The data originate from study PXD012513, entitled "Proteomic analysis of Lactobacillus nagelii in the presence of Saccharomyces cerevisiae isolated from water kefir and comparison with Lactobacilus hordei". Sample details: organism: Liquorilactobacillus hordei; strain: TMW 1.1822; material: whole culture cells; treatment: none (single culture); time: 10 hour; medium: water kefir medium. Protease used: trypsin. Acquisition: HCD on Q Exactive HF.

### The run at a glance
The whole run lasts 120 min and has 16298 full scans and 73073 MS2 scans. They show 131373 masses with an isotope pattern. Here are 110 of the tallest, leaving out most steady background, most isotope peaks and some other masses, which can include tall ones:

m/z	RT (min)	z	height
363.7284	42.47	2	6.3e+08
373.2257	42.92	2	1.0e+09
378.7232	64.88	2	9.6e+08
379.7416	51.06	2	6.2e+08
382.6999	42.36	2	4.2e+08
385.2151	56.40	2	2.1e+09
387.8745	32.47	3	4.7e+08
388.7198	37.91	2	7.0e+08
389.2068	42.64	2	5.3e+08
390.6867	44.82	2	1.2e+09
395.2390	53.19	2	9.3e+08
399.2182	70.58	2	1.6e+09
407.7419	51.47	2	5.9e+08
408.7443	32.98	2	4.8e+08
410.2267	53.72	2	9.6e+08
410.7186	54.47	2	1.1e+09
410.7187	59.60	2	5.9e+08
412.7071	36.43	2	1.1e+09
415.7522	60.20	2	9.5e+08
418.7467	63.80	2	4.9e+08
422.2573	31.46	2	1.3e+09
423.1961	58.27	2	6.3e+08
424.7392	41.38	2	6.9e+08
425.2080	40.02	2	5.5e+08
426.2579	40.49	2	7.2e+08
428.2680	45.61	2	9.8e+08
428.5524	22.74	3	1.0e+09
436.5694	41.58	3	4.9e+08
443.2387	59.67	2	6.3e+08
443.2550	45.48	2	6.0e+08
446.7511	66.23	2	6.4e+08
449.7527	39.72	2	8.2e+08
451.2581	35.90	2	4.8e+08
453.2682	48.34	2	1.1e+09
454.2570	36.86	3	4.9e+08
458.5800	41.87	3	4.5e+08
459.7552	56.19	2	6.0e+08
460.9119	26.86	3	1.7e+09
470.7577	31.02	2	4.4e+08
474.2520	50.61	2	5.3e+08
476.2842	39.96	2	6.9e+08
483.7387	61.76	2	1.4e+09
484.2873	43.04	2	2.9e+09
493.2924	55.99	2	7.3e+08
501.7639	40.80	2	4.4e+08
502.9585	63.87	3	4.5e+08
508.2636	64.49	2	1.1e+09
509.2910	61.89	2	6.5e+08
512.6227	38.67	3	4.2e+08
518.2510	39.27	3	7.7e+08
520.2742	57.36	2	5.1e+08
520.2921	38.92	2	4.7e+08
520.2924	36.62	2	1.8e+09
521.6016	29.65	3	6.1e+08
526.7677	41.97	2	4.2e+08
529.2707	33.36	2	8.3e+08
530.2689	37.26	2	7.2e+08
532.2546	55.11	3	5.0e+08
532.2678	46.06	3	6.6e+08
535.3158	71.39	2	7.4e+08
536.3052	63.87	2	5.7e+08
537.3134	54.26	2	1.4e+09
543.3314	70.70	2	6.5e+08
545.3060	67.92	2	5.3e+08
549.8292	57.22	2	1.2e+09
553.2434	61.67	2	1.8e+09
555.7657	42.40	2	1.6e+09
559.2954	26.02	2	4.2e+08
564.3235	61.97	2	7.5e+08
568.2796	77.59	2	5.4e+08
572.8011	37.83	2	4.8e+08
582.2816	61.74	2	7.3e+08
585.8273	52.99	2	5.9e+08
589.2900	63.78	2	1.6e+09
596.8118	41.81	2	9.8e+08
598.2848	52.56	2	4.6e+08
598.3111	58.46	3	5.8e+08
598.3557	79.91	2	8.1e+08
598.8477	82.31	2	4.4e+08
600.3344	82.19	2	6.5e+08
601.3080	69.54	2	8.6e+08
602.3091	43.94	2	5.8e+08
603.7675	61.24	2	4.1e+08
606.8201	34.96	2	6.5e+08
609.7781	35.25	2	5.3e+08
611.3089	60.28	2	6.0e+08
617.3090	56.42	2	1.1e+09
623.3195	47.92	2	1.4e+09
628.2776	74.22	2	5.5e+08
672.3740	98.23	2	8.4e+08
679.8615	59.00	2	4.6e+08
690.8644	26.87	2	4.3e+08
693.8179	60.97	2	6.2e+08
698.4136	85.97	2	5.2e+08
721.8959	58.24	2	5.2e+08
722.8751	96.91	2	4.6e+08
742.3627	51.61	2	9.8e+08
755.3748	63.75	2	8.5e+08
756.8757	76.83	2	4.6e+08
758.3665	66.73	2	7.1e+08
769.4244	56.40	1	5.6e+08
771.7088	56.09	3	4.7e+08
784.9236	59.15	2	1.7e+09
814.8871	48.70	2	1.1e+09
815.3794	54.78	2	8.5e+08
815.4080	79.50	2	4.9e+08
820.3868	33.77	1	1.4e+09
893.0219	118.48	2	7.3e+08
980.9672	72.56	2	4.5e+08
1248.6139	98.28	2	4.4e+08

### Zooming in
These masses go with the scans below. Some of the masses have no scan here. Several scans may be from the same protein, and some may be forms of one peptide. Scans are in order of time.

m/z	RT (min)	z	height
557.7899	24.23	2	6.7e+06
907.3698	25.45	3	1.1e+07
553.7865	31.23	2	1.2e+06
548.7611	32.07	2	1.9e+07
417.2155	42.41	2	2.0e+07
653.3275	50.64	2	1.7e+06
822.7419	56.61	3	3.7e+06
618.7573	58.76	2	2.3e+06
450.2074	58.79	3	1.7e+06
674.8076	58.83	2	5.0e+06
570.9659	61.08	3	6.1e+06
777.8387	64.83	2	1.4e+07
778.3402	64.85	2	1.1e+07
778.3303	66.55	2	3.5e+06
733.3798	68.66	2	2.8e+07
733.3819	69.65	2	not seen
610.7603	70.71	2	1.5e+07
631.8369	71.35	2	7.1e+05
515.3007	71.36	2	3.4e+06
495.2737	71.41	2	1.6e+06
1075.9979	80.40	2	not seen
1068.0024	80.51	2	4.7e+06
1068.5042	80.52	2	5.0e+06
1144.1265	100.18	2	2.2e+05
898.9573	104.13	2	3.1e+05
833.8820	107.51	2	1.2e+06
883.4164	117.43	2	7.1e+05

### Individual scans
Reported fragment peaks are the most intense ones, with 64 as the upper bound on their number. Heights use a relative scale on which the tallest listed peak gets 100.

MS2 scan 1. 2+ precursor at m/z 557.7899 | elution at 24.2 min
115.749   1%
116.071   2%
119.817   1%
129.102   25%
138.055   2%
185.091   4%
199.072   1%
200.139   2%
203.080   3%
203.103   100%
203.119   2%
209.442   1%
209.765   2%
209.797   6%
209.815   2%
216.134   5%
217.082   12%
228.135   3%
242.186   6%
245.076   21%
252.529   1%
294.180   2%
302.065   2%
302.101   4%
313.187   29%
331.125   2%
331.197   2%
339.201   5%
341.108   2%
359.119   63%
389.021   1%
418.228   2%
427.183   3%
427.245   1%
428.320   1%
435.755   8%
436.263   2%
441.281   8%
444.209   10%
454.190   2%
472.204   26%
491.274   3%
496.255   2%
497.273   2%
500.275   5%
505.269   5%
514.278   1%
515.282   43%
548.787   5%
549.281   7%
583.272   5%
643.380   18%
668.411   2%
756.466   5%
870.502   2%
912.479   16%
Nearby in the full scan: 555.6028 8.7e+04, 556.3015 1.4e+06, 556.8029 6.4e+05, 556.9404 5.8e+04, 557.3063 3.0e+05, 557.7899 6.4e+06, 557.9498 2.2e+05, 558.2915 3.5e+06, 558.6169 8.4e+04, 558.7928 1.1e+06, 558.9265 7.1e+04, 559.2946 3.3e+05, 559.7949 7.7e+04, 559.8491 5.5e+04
Matched peaks: no ion series assigned
Best candidate: no peptide assigned

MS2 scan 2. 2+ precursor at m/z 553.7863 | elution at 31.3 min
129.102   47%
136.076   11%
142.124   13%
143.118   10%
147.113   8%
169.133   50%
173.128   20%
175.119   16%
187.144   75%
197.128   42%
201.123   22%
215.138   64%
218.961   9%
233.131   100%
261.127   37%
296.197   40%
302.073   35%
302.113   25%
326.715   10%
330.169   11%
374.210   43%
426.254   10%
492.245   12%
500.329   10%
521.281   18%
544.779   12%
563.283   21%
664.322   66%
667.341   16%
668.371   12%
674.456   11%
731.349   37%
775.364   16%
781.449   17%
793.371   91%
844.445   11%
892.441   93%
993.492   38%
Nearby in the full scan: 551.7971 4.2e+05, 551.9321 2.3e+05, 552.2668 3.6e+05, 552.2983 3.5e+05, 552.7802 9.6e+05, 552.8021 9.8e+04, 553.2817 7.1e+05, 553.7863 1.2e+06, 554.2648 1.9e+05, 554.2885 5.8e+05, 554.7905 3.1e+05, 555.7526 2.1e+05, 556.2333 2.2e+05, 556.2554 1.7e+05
Matched peaks:
  129.102 y1-H2O
  147.113 y1
  173.128 int TV-CO
  187.144 a2
  197.128 b2-H2O
  201.123 int TV
  215.138 b2
  296.197 b3-H2O
  330.169 int TVE
  492.245 y5
  544.779 precursor-H2O 2+
  563.283 y6
  664.322 y7
  775.364 y8-H2O
  793.371 y8
  892.441 y9
  993.492 y10
Best candidate: LTVETASSGNK
How sure: confident, 99%
Source protein: YdbS-like PH domain-containing protein (BSQ49_00525, A0A3S6QRH7, Liquorilactobacillus hordei)

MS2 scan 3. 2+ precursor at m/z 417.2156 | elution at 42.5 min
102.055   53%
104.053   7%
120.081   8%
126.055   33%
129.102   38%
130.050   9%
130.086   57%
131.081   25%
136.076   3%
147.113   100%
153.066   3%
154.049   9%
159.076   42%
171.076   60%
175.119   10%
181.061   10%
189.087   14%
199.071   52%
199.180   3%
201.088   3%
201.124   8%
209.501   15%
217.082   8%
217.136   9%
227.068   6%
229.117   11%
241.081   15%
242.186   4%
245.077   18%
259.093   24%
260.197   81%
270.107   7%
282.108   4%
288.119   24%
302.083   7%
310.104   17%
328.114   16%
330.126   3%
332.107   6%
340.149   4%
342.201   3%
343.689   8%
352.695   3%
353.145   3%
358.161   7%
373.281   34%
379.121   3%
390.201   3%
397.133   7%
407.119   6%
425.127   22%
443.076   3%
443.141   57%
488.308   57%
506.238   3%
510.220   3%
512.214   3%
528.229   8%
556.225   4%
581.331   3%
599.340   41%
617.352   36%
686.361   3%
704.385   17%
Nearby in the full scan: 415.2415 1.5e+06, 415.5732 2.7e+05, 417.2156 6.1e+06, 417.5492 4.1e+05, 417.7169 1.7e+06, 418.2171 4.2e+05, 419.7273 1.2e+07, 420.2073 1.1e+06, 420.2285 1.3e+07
Matched peaks:
  102.055 a1
  129.102 y1-H2O
  130.086 y1-NH3
  147.113 y1
  189.087 a2
  199.071 b2-H2O
  201.124 int DL-CO
  217.082 b2
  227.068 int ED-H2O
  229.117 int DL
  242.186 y2-H2O
  245.077 int ED
  260.197 y2
  328.114 b3-H2O
  332.107 int SED
  340.149 int EDL-H2O
  342.201 int DLL
  343.689 y6-H2O 2+
  352.695 y6 2+
  358.161 int EDL
  373.281 y3
  443.141 b4-H2O
  488.308 y4
  556.225 b5-H2O
  599.340 y5-H2O
  617.352 y5
  704.385 y6
Best candidate: ESEDLLK
How sure: confident, 99%
Source protein: Glucose-6-phosphate 1-dehydrogenase (zwf, A0A3S6QX85, Liquorilactobacillus hordei)

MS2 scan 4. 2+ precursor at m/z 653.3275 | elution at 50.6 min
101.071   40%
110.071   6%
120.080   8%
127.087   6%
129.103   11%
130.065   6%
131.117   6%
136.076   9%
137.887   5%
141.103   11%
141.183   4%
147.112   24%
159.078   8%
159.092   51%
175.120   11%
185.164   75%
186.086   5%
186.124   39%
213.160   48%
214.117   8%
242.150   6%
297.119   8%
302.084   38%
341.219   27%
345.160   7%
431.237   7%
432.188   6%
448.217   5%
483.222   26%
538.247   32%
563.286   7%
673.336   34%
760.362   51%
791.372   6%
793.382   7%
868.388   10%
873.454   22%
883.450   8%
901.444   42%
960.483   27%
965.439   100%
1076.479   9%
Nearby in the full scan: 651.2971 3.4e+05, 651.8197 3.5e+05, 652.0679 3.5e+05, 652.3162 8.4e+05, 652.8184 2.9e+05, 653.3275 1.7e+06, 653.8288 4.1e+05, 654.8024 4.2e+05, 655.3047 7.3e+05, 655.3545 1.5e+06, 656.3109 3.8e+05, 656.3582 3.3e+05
Matched peaks: no ion series assigned
Best candidate: no confident match

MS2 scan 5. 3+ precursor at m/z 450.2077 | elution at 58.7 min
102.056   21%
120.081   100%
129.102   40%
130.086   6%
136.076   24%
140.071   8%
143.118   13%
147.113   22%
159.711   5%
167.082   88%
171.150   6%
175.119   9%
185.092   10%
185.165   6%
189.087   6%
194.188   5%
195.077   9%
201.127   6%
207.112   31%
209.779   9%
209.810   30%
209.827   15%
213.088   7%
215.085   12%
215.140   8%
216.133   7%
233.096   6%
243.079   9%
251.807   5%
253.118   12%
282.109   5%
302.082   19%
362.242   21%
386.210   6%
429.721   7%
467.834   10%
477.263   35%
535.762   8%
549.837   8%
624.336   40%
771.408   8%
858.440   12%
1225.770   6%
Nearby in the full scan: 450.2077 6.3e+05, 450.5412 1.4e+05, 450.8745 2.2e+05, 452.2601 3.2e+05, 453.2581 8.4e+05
Matched peaks:
  102.056 a1
  120.081 immonium F
  129.102 y1-H2O
  130.086 y1-NH3
  147.113 y1
  189.087 int TS
  233.096 a2
  243.079 b2-H2O
  362.242 y3
  386.210 y6 2+
  429.721 y7 2+
  477.263 y4
  535.762 y9-H2O 2+
  624.336 y5
  771.408 y6
  858.440 y7
Best candidate: EMETSFFDSKK
How sure: confident, 99%
Source protein: Glucose-6-phosphate 1-dehydrogenase (zwf, A0A3S6QX85, Liquorilactobacillus hordei)

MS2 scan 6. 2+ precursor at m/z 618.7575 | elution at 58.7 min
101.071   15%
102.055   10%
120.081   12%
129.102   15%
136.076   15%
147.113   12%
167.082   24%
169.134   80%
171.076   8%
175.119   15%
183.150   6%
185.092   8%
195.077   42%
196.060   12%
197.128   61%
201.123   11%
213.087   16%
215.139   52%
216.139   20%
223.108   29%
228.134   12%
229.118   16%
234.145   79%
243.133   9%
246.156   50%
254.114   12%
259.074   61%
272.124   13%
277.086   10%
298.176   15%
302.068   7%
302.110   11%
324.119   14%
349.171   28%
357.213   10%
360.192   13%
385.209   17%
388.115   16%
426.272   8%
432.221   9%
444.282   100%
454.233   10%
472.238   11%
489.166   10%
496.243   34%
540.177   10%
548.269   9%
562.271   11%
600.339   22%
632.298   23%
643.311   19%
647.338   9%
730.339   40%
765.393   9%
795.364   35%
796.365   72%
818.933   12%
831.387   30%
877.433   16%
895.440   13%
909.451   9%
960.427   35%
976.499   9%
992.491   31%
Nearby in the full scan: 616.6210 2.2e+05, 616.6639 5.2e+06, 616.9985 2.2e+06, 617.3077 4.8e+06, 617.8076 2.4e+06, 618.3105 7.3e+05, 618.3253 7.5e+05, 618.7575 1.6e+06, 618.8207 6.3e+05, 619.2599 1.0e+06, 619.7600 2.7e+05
Matched peaks:
  102.055 a1
  120.081 immonium F
  129.102 y1-H2O
  147.113 y1
  213.087 b2-CH4SO
  234.145 y2
  259.074 b2-H2O
  277.086 b2
  349.171 y3
  388.115 b3-H2O
  489.166 b4-H2O
  496.243 y4
  643.311 y5
  730.339 y6
  831.387 y7
  960.427 y8
Best candidate: EM(ox)ETSFFDSK
How sure: confident, 99%
Source protein: Glucose-6-phosphate 1-dehydrogenase (zwf, A0A3S6QX85, Liquorilactobacillus hordei)

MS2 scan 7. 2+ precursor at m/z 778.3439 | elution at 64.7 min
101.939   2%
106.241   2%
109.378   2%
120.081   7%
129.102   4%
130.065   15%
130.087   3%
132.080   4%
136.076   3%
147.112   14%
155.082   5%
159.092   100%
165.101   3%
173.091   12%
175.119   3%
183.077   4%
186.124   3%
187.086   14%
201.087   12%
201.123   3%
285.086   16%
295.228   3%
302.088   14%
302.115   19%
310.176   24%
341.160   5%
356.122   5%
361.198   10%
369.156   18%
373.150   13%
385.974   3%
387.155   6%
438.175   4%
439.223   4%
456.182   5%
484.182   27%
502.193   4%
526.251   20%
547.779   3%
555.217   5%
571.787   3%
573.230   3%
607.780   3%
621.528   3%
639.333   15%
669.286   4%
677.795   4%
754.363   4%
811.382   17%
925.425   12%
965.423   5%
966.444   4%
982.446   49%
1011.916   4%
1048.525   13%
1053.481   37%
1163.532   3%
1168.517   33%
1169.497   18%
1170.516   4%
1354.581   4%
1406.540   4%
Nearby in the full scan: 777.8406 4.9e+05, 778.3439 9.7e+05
Matched peaks:
  129.102 y1-H2O
  130.087 y1-NH3
  136.076 immonium Y
  147.112 y1
  159.092 immonium W
  173.091 a2
  183.077 b2-H2O
  201.087 b2
  201.123 int LS
  302.115 int WD
  310.176 y2
  369.156 b3-H2O
  373.150 int AWD
  439.223 y3
  484.182 b4-H2O
  502.193 b4
  526.251 y4
  555.217 b5-H2O
  573.230 b5
  639.333 y5
  669.286 y12-NH3 2+
  677.795 y12 2+
  754.363 y6
  811.382 y7
  925.425 y8
  965.423 y9-NH3
  982.446 y9
  1053.481 y10
  1168.517 y11
  1354.581 y12
Best candidate: EAWDAGNGDLSEYK as its M+1 isotope
How sure: confident, 99%
Source protein: Glucose-6-phosphate 1-dehydrogenase (zwf, A0A3S6QX85, Liquorilactobacillus hordei)

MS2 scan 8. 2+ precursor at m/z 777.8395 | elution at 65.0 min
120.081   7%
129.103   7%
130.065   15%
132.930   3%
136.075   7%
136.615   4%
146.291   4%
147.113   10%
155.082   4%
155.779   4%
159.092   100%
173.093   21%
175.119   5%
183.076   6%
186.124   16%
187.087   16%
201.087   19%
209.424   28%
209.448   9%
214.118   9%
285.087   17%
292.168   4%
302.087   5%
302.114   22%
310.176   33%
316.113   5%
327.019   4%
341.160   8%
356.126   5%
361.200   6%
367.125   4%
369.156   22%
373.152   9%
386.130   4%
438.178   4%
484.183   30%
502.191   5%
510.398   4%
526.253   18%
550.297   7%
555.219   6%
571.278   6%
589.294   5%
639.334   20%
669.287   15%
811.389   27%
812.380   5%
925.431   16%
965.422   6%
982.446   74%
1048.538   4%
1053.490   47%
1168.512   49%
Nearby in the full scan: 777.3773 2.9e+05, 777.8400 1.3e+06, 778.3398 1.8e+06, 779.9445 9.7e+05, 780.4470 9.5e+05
Matched peaks:
  129.103 y1-H2O
  136.075 immonium Y
  147.113 y1
  159.092 immonium W
  173.093 a2
  183.076 b2-H2O
  201.087 b2
  292.168 y2-H2O
  302.114 int WD
  310.176 y2
  369.156 b3-H2O
  373.152 int AWD
  484.183 b4-H2O
  502.191 b4
  526.253 y4
  555.219 b5-H2O
  639.334 y5
  669.287 y12-NH3 2+
  811.389 y7
  925.431 y8
  965.422 y9-NH3
  982.446 y9
  1053.490 y10
  1168.512 y11
Best candidate: EAWDAGNGDLSEYK
How sure: confident, 99%
Source protein: Glucose-6-phosphate 1-dehydrogenase (zwf, A0A3S6QX85, Liquorilactobacillus hordei)

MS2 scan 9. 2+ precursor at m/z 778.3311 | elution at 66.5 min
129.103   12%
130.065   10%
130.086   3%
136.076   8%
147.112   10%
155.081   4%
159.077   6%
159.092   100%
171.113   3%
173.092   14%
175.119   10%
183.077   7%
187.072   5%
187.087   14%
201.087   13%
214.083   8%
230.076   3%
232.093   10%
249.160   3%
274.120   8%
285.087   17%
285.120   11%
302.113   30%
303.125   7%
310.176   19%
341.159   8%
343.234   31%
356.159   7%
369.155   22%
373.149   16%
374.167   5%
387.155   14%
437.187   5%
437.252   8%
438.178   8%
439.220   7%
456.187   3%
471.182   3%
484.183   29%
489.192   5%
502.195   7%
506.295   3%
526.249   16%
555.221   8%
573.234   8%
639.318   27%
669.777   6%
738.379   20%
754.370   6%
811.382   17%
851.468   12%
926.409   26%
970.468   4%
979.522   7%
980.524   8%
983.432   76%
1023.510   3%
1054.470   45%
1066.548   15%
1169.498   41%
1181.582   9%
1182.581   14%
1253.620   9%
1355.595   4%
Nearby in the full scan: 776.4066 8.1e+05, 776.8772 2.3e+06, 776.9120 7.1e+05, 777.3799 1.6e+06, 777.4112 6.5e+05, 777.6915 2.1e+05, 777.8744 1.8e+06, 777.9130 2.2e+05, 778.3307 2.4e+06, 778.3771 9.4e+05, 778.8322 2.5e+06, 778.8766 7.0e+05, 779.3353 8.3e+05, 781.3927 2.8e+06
Compared with scan 8, this peptide measures about 0.98 Da heavier. Shared peaks include scan 8's b2, b4, y1, y2, y4 and y7. Moved by the same mass: scan 8's y8 to 926.409, y9 to 983.432, y10 to 1054.470, y11 to 1169.498.
Matched peaks:
  129.103 y1-H2O
  130.086 y1-NH3
  136.076 immonium Y
  147.112 y1
  159.077 int DA-CO
  159.092 immonium W
  173.092 a2
  183.077 b2-H2O
  187.072 int DA
  201.087 b2
  230.076 int GN(deam)G
  274.120 int WD-CO
  302.113 int WD
  310.176 y2
  369.155 b3-H2O
  373.149 int AWD
  439.220 y3
  484.183 b4-H2O
  502.195 b4
  526.249 y4
  555.221 b5-H2O
  573.234 b5
  669.777 y12-NH3 2+
  754.370 y6
  811.382 y7
  926.409 y8
  983.432 y9
  1054.470 y10
  1169.498 y11
  1355.595 y12
Best candidate: EAWDAGN(deam)GDLSEYK
How sure: confident, 99%
Source protein: Glucose-6-phosphate 1-dehydrogenase (zwf, A0A3S6QX85, Liquorilactobacillus hordei)

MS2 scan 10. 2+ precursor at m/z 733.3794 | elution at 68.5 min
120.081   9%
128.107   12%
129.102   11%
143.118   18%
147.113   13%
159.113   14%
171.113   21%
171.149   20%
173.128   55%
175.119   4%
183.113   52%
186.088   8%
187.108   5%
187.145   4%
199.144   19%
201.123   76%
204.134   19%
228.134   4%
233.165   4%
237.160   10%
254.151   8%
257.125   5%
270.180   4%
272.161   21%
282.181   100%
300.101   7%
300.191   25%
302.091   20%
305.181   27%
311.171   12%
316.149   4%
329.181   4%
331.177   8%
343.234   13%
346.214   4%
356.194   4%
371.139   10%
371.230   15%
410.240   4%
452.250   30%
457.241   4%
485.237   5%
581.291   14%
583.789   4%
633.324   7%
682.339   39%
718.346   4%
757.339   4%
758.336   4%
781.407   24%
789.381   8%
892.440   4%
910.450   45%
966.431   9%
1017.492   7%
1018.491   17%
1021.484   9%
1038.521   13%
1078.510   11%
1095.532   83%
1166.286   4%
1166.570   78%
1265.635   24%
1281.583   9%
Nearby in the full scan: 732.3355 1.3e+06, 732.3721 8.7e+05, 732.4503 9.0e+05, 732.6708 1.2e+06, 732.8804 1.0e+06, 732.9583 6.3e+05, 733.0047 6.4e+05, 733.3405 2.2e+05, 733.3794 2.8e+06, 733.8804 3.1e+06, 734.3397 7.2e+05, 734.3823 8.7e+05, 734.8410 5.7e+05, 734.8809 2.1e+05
Matched peaks:
  120.081 immonium F
  129.102 y1-H2O
  143.118 int VA-CO
  147.113 y1
  171.113 int VA
  173.128 a2
  183.113 b2-H2O
  186.088 int GQ
  187.108 y2-NH3
  201.123 b2
  204.134 y2
  228.134 int VAG
  254.151 int TVA-H2O
  257.125 int AGQ
  272.161 int TVA
  282.181 b3-H2O
  300.191 b3
  305.181 y3
  329.181 int TVAG
  343.234 a4
  356.194 int VAGQ
  371.230 b4
  410.240 b5-H2O
  452.250 y4
  581.291 y5
  583.789 y11 2+
  633.324 y12 2+
  682.339 y6
  781.407 y7
  892.440 y8-H2O
  910.450 y8
  1021.484 y9-NH3
  1038.521 y9
  1078.510 y10-NH3
  1095.532 y10
  1166.570 y11
  1265.635 y12
Best candidate: VTVAGQEVTEFTGK
How sure: confident, 99%
Source protein: DUF4649 domain-containing protein (BSQ49_06920, A0A3Q8CM25, Liquorilactobacillus hordei)

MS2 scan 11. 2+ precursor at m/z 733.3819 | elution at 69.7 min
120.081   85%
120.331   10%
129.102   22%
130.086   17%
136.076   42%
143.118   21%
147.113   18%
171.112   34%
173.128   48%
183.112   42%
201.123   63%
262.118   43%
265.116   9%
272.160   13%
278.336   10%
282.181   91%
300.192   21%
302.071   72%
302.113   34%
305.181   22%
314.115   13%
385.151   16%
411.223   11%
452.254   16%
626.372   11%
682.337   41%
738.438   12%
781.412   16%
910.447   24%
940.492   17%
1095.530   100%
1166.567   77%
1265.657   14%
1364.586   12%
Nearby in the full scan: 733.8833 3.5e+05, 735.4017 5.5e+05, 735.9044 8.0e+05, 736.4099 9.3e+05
Same precursor as scan 10. Recurring here: scan 10's y1, y3, y4, y6, y7, y8, y10 and y11.
Matched peaks:
  120.081 immonium F
  129.102 y1-H2O
  130.086 y1-NH3
  143.118 int VA-CO
  147.113 y1
  171.112 int VA
  173.128 a2
  183.112 b2-H2O
  201.123 b2
  272.160 int TVA
  282.181 b3-H2O
  300.192 b3
  305.181 y3
  452.254 y4
  682.337 y6
  781.412 y7
  910.447 y8
  1095.530 y10
  1166.567 y11
Best candidate: VTVAGQEVTEFTGK
How sure: confident, 99%
Source protein: DUF4649 domain-containing protein (BSQ49_06920, A0A3Q8CM25, Liquorilactobacillus hordei)

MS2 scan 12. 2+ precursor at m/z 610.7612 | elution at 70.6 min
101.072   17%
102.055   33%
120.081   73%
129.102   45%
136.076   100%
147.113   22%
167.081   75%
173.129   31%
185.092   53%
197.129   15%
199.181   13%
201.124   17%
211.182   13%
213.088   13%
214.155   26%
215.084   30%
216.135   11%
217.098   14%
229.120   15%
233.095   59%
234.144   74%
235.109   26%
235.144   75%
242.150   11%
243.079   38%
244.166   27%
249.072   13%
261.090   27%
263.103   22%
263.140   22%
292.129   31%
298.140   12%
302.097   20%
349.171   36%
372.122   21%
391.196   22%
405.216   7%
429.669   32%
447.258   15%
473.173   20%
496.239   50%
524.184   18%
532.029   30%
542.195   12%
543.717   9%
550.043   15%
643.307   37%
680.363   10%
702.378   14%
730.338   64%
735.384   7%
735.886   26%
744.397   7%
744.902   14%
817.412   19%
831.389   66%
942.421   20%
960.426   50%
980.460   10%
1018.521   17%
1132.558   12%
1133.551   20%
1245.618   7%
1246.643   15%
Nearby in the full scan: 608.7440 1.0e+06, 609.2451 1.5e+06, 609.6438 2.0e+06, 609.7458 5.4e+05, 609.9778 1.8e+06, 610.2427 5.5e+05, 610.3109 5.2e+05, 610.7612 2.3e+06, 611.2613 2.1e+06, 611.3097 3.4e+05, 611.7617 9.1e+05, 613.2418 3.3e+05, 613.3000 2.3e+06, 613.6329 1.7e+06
Compared with scan 6, this peptide measures about 15.99 Da lighter. The peaks in common include scan 6's y1, y2, y3, y4, y5, y6, y7 and y8. Shifted by that mass: scan 6's b2 to 261.090.
Matched peaks:
  102.055 a1
  120.081 immonium F
  129.102 y1-H2O
  147.113 y1
  216.135 y2-H2O
  233.095 a2
  234.144 y2
  243.079 b2-H2O
  261.090 b2
  349.171 y3
  372.122 b3-H2O
  473.173 b4-H2O
  496.239 y4
  643.307 y5
  730.338 y6
  831.389 y7
  942.421 y8-H2O
  960.426 y8
Best candidate: EMETSFFDSK
How sure: confident, 99%
Source protein: Glucose-6-phosphate 1-dehydrogenase (zwf, A0A3S6QX85, Liquorilactobacillus hordei)

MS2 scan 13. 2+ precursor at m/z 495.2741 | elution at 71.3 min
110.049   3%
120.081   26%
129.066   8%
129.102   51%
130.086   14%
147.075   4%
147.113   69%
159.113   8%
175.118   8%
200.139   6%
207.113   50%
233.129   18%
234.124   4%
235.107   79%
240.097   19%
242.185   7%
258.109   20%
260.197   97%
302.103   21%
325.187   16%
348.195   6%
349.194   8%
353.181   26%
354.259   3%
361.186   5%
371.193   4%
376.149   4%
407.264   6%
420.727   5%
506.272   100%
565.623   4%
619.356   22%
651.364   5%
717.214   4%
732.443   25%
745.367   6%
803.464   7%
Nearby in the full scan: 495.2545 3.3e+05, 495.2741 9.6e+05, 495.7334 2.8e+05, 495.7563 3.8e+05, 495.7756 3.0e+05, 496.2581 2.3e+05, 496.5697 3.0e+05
Matched peaks:
  120.081 immonium F
  175.118 y1
  240.097 b2-H2O
  258.109 b2
  353.181 b3-H2O
  371.193 b3
  506.272 y4
  619.356 y5
  732.443 y6
Best candidate: EQIIPFSR
How sure: likely, 75%
Next best: something else, unlikely, 25%
Source protein: YdbS-like PH domain-containing protein (BSQ49_00525, A0A3S6QRH7, Liquorilactobacillus hordei), if the peptide is right

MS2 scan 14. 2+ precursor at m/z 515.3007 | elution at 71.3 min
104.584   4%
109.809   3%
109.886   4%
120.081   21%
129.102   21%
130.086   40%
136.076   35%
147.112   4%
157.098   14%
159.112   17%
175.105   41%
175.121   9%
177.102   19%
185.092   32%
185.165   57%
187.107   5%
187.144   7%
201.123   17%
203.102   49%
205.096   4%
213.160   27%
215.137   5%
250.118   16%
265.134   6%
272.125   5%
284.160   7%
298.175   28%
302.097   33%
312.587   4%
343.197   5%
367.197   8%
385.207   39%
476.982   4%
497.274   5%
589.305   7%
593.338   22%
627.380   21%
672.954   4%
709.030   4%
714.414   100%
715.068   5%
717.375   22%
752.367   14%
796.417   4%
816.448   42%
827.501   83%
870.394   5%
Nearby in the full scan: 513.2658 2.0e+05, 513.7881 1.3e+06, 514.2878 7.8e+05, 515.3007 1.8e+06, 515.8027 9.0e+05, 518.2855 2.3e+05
Matched peaks:
  175.105 a2
  175.121 y1
  185.092 b2-H2O
  187.144 int TL-CO
  201.123 int LS
  203.102 b2
  215.137 int TL
  298.175 b3-H2O
  385.207 b4-H2O
  497.274 y4-NH3
  627.380 y5
  714.414 y6
  827.501 y7
Best candidate: TTLSIPIER
How sure: probable, 85%
Next best: something else, unlikely, 15%
Source protein: YdbS-like PH domain-containing protein (BSQ49_00525, A0A3S6QRH7, Liquorilactobacillus hordei)

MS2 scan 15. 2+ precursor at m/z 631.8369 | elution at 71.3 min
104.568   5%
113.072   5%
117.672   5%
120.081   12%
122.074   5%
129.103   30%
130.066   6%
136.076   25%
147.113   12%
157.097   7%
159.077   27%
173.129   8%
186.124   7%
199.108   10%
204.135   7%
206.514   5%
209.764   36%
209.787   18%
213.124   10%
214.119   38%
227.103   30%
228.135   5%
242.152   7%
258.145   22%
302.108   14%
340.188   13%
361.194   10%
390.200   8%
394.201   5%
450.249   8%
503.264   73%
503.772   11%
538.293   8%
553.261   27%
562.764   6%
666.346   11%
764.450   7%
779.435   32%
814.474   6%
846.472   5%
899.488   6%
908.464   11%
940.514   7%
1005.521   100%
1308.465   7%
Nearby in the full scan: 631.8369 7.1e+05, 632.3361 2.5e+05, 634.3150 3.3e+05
Matched peaks:
  129.103 y1-H2O
  136.076 immonium Y
  147.113 y1
  157.097 int GV
  159.077 b2
  186.124 y2-H2O
  199.108 int PE-CO
  204.135 y2
  227.103 int PE
  258.145 b3
  340.188 int PEI
  390.200 y4
  503.264 y9 2+
  553.261 y5
  666.346 y6
  779.435 y7
  908.464 y8
  1005.521 y9
Best candidate: TGVPEIIYGEGK
How sure: confident, 99%
Source protein: 1-(5-phosphoribosyl)-5-amino-4-imidazole-carboxylate carboxylase (BSQ49_00450, A0A3Q8C9V4, Liquorilactobacillus hordei)

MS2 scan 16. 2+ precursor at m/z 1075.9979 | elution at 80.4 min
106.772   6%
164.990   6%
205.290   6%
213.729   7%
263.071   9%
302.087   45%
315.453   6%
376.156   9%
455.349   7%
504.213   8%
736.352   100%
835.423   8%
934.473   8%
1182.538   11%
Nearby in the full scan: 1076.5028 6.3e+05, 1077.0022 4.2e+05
Matched peaks:
  263.071 b2
  376.156 b3
  504.213 b4
  736.352 y6
  835.423 y7
Best candidate: M(ox)DLQLNNENEVVPEAYEK
How sure: probable, 90%
Source protein: Glucose-6-phosphate 1-dehydrogenase (zwf, A0A3S6QX85, Liquorilactobacillus hordei)

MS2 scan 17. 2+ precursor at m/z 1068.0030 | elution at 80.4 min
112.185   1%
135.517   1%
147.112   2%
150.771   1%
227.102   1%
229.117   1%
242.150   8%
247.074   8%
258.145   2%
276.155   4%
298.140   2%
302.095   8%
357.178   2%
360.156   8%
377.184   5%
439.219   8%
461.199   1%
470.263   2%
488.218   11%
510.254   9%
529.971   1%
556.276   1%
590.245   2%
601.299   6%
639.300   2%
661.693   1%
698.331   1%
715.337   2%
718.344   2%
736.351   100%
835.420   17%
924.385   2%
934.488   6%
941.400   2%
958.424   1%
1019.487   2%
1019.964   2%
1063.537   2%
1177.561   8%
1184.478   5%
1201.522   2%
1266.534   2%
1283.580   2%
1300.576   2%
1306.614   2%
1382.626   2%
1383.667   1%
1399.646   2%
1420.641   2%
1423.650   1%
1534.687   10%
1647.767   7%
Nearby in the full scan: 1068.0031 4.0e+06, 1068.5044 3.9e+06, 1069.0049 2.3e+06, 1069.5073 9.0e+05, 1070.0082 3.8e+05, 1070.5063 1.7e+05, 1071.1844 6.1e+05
Compared with scan 16, this peptide measures about 15.99 Da lighter. Recurring here: scan 16's y6 and y7. Shifted by that mass: scan 16's b2 to 247.074, b4 to 488.218.
Matched peaks:
  147.112 y1
  227.102 int PE
  229.117 int DL
  242.150 int LQ
  247.074 b2
  258.145 y2-H2O
  276.155 y2
  298.140 int PEA
  357.178 int DLQ
  360.156 b3
  439.219 y3
  461.199 int PEAY
  470.263 int DLQL
  488.218 b4
  510.254 y4
  590.245 int PEAYE
  601.299 b5
  639.300 y5
  715.337 b6
  718.344 y6-H2O
  736.351 y6
  835.420 y7
  934.488 y8
  941.400 b8-NH3
  958.424 b8
  1063.537 y9
  1177.561 y10
  1184.478 b10-NH3
  1201.522 b10
  1300.576 b11
  1306.614 y11
  1382.626 b12-NH3
  1399.646 b12
  1420.641 y12
  1534.687 y13
  1647.767 y14
Best candidate: MDLQLNNENEVVPEAYEK
How sure: confident, 99%
Source protein: Glucose-6-phosphate 1-dehydrogenase (zwf, A0A3S6QX85, Liquorilactobacillus hordei)

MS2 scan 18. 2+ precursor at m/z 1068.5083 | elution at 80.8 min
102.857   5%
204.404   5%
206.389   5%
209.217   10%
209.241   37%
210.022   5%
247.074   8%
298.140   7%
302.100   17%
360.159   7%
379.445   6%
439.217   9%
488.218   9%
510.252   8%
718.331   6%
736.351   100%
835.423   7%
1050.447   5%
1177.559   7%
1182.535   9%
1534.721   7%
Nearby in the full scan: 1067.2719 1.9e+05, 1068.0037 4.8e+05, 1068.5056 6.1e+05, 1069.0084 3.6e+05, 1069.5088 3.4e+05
Matched peaks:
  247.074 b2
  298.140 int PEA
  360.159 b3
  439.217 y3
  488.218 b4
  510.252 y4
  718.331 y6-H2O
  736.351 y6
  835.423 y7
  1177.559 y10
  1534.721 y13
Best candidate: MDLQLNNENEVVPEAYEK as its M+1 isotope
How sure: confident, 98%
Source protein: Glucose-6-phosphate 1-dehydrogenase (zwf, A0A3S6QX85, Liquorilactobacillus hordei)

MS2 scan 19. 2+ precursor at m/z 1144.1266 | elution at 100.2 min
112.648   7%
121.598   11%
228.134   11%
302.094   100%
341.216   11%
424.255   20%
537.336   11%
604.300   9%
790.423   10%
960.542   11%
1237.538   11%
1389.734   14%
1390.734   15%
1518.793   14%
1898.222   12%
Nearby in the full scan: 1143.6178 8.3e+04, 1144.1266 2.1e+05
Matched peaks:
  228.134 b2
  341.216 b3
  424.255 b4-H2O
  537.336 b5-H2O
  960.542 y8-H2O
  1389.734 y12
  1390.734 b13-NH3
  1518.793 y13
Best candidate: NILTINVEPEGQVYLQTNIK as its M+1 isotope
How sure: possible, 60%
Next best: something else, possible, 40%
Source protein: Glucose-6-phosphate 1-dehydrogenase (zwf, A0A3S6QX85, Liquorilactobacillus hordei), if the peptide is right

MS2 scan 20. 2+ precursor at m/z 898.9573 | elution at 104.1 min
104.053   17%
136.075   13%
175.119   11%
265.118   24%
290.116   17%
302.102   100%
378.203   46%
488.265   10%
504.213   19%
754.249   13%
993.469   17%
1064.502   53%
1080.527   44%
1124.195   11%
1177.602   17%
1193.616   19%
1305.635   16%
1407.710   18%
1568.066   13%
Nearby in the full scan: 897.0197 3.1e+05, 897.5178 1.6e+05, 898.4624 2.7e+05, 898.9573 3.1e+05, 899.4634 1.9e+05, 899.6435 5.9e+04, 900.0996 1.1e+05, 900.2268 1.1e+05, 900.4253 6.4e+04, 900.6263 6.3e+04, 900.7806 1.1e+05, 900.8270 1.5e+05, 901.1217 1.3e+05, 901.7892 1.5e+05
Matched peaks: no ion series assigned
Best candidate: unidentified
A peptide near this m/z would explain some peaks: TGMVDVLNSDYIELAR, charge 2, m/z 898.45; its peaks: y1 175.119, b3 290.116, b5 504.213, y9 1080.527, y10 1193.616, y12 1407.710

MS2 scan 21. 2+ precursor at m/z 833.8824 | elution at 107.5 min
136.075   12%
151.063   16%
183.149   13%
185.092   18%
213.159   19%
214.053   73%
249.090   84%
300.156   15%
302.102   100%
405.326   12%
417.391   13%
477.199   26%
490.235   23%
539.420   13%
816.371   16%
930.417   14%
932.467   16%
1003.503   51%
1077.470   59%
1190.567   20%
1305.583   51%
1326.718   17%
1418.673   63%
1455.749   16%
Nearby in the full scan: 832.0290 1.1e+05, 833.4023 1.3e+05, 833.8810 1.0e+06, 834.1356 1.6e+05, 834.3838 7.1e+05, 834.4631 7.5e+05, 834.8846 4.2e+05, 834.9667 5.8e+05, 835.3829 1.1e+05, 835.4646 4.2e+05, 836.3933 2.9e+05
Matched peaks:
  136.075 immonium Y
  185.092 b2-CH4SO
  249.090 b2
  477.199 b4
  490.235 y3
  816.371 y5
  930.417 y6
  1077.470 y7
  1190.567 y8
  1305.583 y9
  1418.673 y10
Best candidate: TM(ox)LDLFNYYWER
How sure: confident, 99%
Source protein: DUF4649 domain-containing protein (BSQ49_06920, A0A3Q8CM25, Liquorilactobacillus hordei)

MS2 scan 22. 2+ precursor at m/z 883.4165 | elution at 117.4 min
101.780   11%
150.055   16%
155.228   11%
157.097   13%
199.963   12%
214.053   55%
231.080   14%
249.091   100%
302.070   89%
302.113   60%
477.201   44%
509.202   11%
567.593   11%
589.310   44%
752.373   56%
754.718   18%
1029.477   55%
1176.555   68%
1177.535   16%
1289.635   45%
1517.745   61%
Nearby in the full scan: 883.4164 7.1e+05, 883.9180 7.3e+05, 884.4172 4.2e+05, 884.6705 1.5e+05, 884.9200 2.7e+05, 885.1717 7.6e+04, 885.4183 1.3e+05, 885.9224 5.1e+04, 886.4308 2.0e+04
Relative to scan 21, this peptide measures about 99.07 Da heavier. The peaks in common include scan 21's b2 and b4. Shifted by that mass: scan 21's y3 to 589.310 (y4 here), y6 to 1029.477 (y7 here), y7 to 1176.555 (y8 here), y8 to 1289.635 (y9 here), y10 to 1517.745 (y11 here).
Matched peaks:
  231.080 b2-H2O
  249.091 b2
  477.201 b4
  589.310 y4
  752.373 y5
  1029.477 y7
  1176.555 y8
  1177.535 b9
  1289.635 y9
  1517.745 y11
Best candidate: TM(ox)LDLFNYYWERV
How sure: confident, 99%
Source protein: DUF4649 domain-containing protein (BSQ49_06920, A0A3Q8CM25, Liquorilactobacillus hordei)

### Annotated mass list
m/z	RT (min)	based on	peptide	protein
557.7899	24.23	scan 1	unlabelled	-
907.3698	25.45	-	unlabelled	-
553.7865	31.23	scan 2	LTVETASSGNK	YdbS-like PH domain-containing protein (A0A3S6QRH7)
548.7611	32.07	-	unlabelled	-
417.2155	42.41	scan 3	ESEDLLK	zwf
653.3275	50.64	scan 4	unlabelled	-
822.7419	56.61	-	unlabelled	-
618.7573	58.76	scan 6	EM(ox)ETSFFDSK	zwf
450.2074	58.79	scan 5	EMETSFFDSKK	zwf
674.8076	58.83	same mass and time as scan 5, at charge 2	EMETSFFDSKK	zwf
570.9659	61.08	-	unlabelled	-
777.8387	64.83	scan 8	EAWDAGNGDLSEYK	zwf
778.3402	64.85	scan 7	EAWDAGNGDLSEYK as its M+1 isotope	zwf
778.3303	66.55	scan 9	EAWDAGN(deam)GDLSEYK	zwf
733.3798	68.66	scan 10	VTVAGQEVTEFTGK	DUF4649 domain-containing protein (A0A3Q8CM25)
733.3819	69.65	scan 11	VTVAGQEVTEFTGK	DUF4649 domain-containing protein (A0A3Q8CM25)
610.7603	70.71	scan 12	EMETSFFDSK	zwf
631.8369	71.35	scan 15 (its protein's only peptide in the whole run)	TGVPEIIYGEGK	1-(5-phosphoribosyl)-5-amino-4-imidazole-carboxylate carboxylase (A0A3Q8C9V4) (rests on one peptide)
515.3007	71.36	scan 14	TTLSIPIER	YdbS-like PH domain-containing protein (A0A3S6QRH7)
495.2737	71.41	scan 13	EQIIPFSR (uncertain)	YdbS-like PH domain-containing protein (A0A3S6QRH7), if the peptide is right
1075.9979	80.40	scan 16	M(ox)DLQLNNENEVVPEAYEK	zwf
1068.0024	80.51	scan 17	MDLQLNNENEVVPEAYEK	zwf
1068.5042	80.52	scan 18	MDLQLNNENEVVPEAYEK as its M+1 isotope	zwf
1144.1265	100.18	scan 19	NILTINVEPEGQVYLQTNIK as its M+1 isotope (uncertain)	zwf, if the peptide is right
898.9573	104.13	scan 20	unlabelled	-
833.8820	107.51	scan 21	TM(ox)LDLFNYYWER	DUF4649 domain-containing protein (A0A3Q8CM25)
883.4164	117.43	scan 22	TM(ox)LDLFNYYWERV	DUF4649 domain-containing protein (A0A3Q8CM25)

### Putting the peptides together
- Scans 2 and 14: 2 peptides of YdbS-like PH domain-containing protein (BSQ49_00525, A0A3S6QRH7, Liquorilactobacillus hordei). These scans cover residues 113-123 and 267-275 of its 496 residues. Scan 13 may belong here too.
- Scans 3, 5, 6, 7, 8, 9, 12, 16, 17 and 18: 5 peptides of Glucose-6-phosphate 1-dehydrogenase (zwf, A0A3S6QX85, Liquorilactobacillus hordei). These scans cover residues 352-362, 398-415, 446-459 and 467-473 of its 484 residues. Scan 19 may belong here too.
- Scans 10, 11, 21 and 22: 3 peptides of DUF4649 domain-containing protein (BSQ49_06920, A0A3Q8CM25, Liquorilactobacillus hordei). These scans cover residues 43-69 of its 69 residues.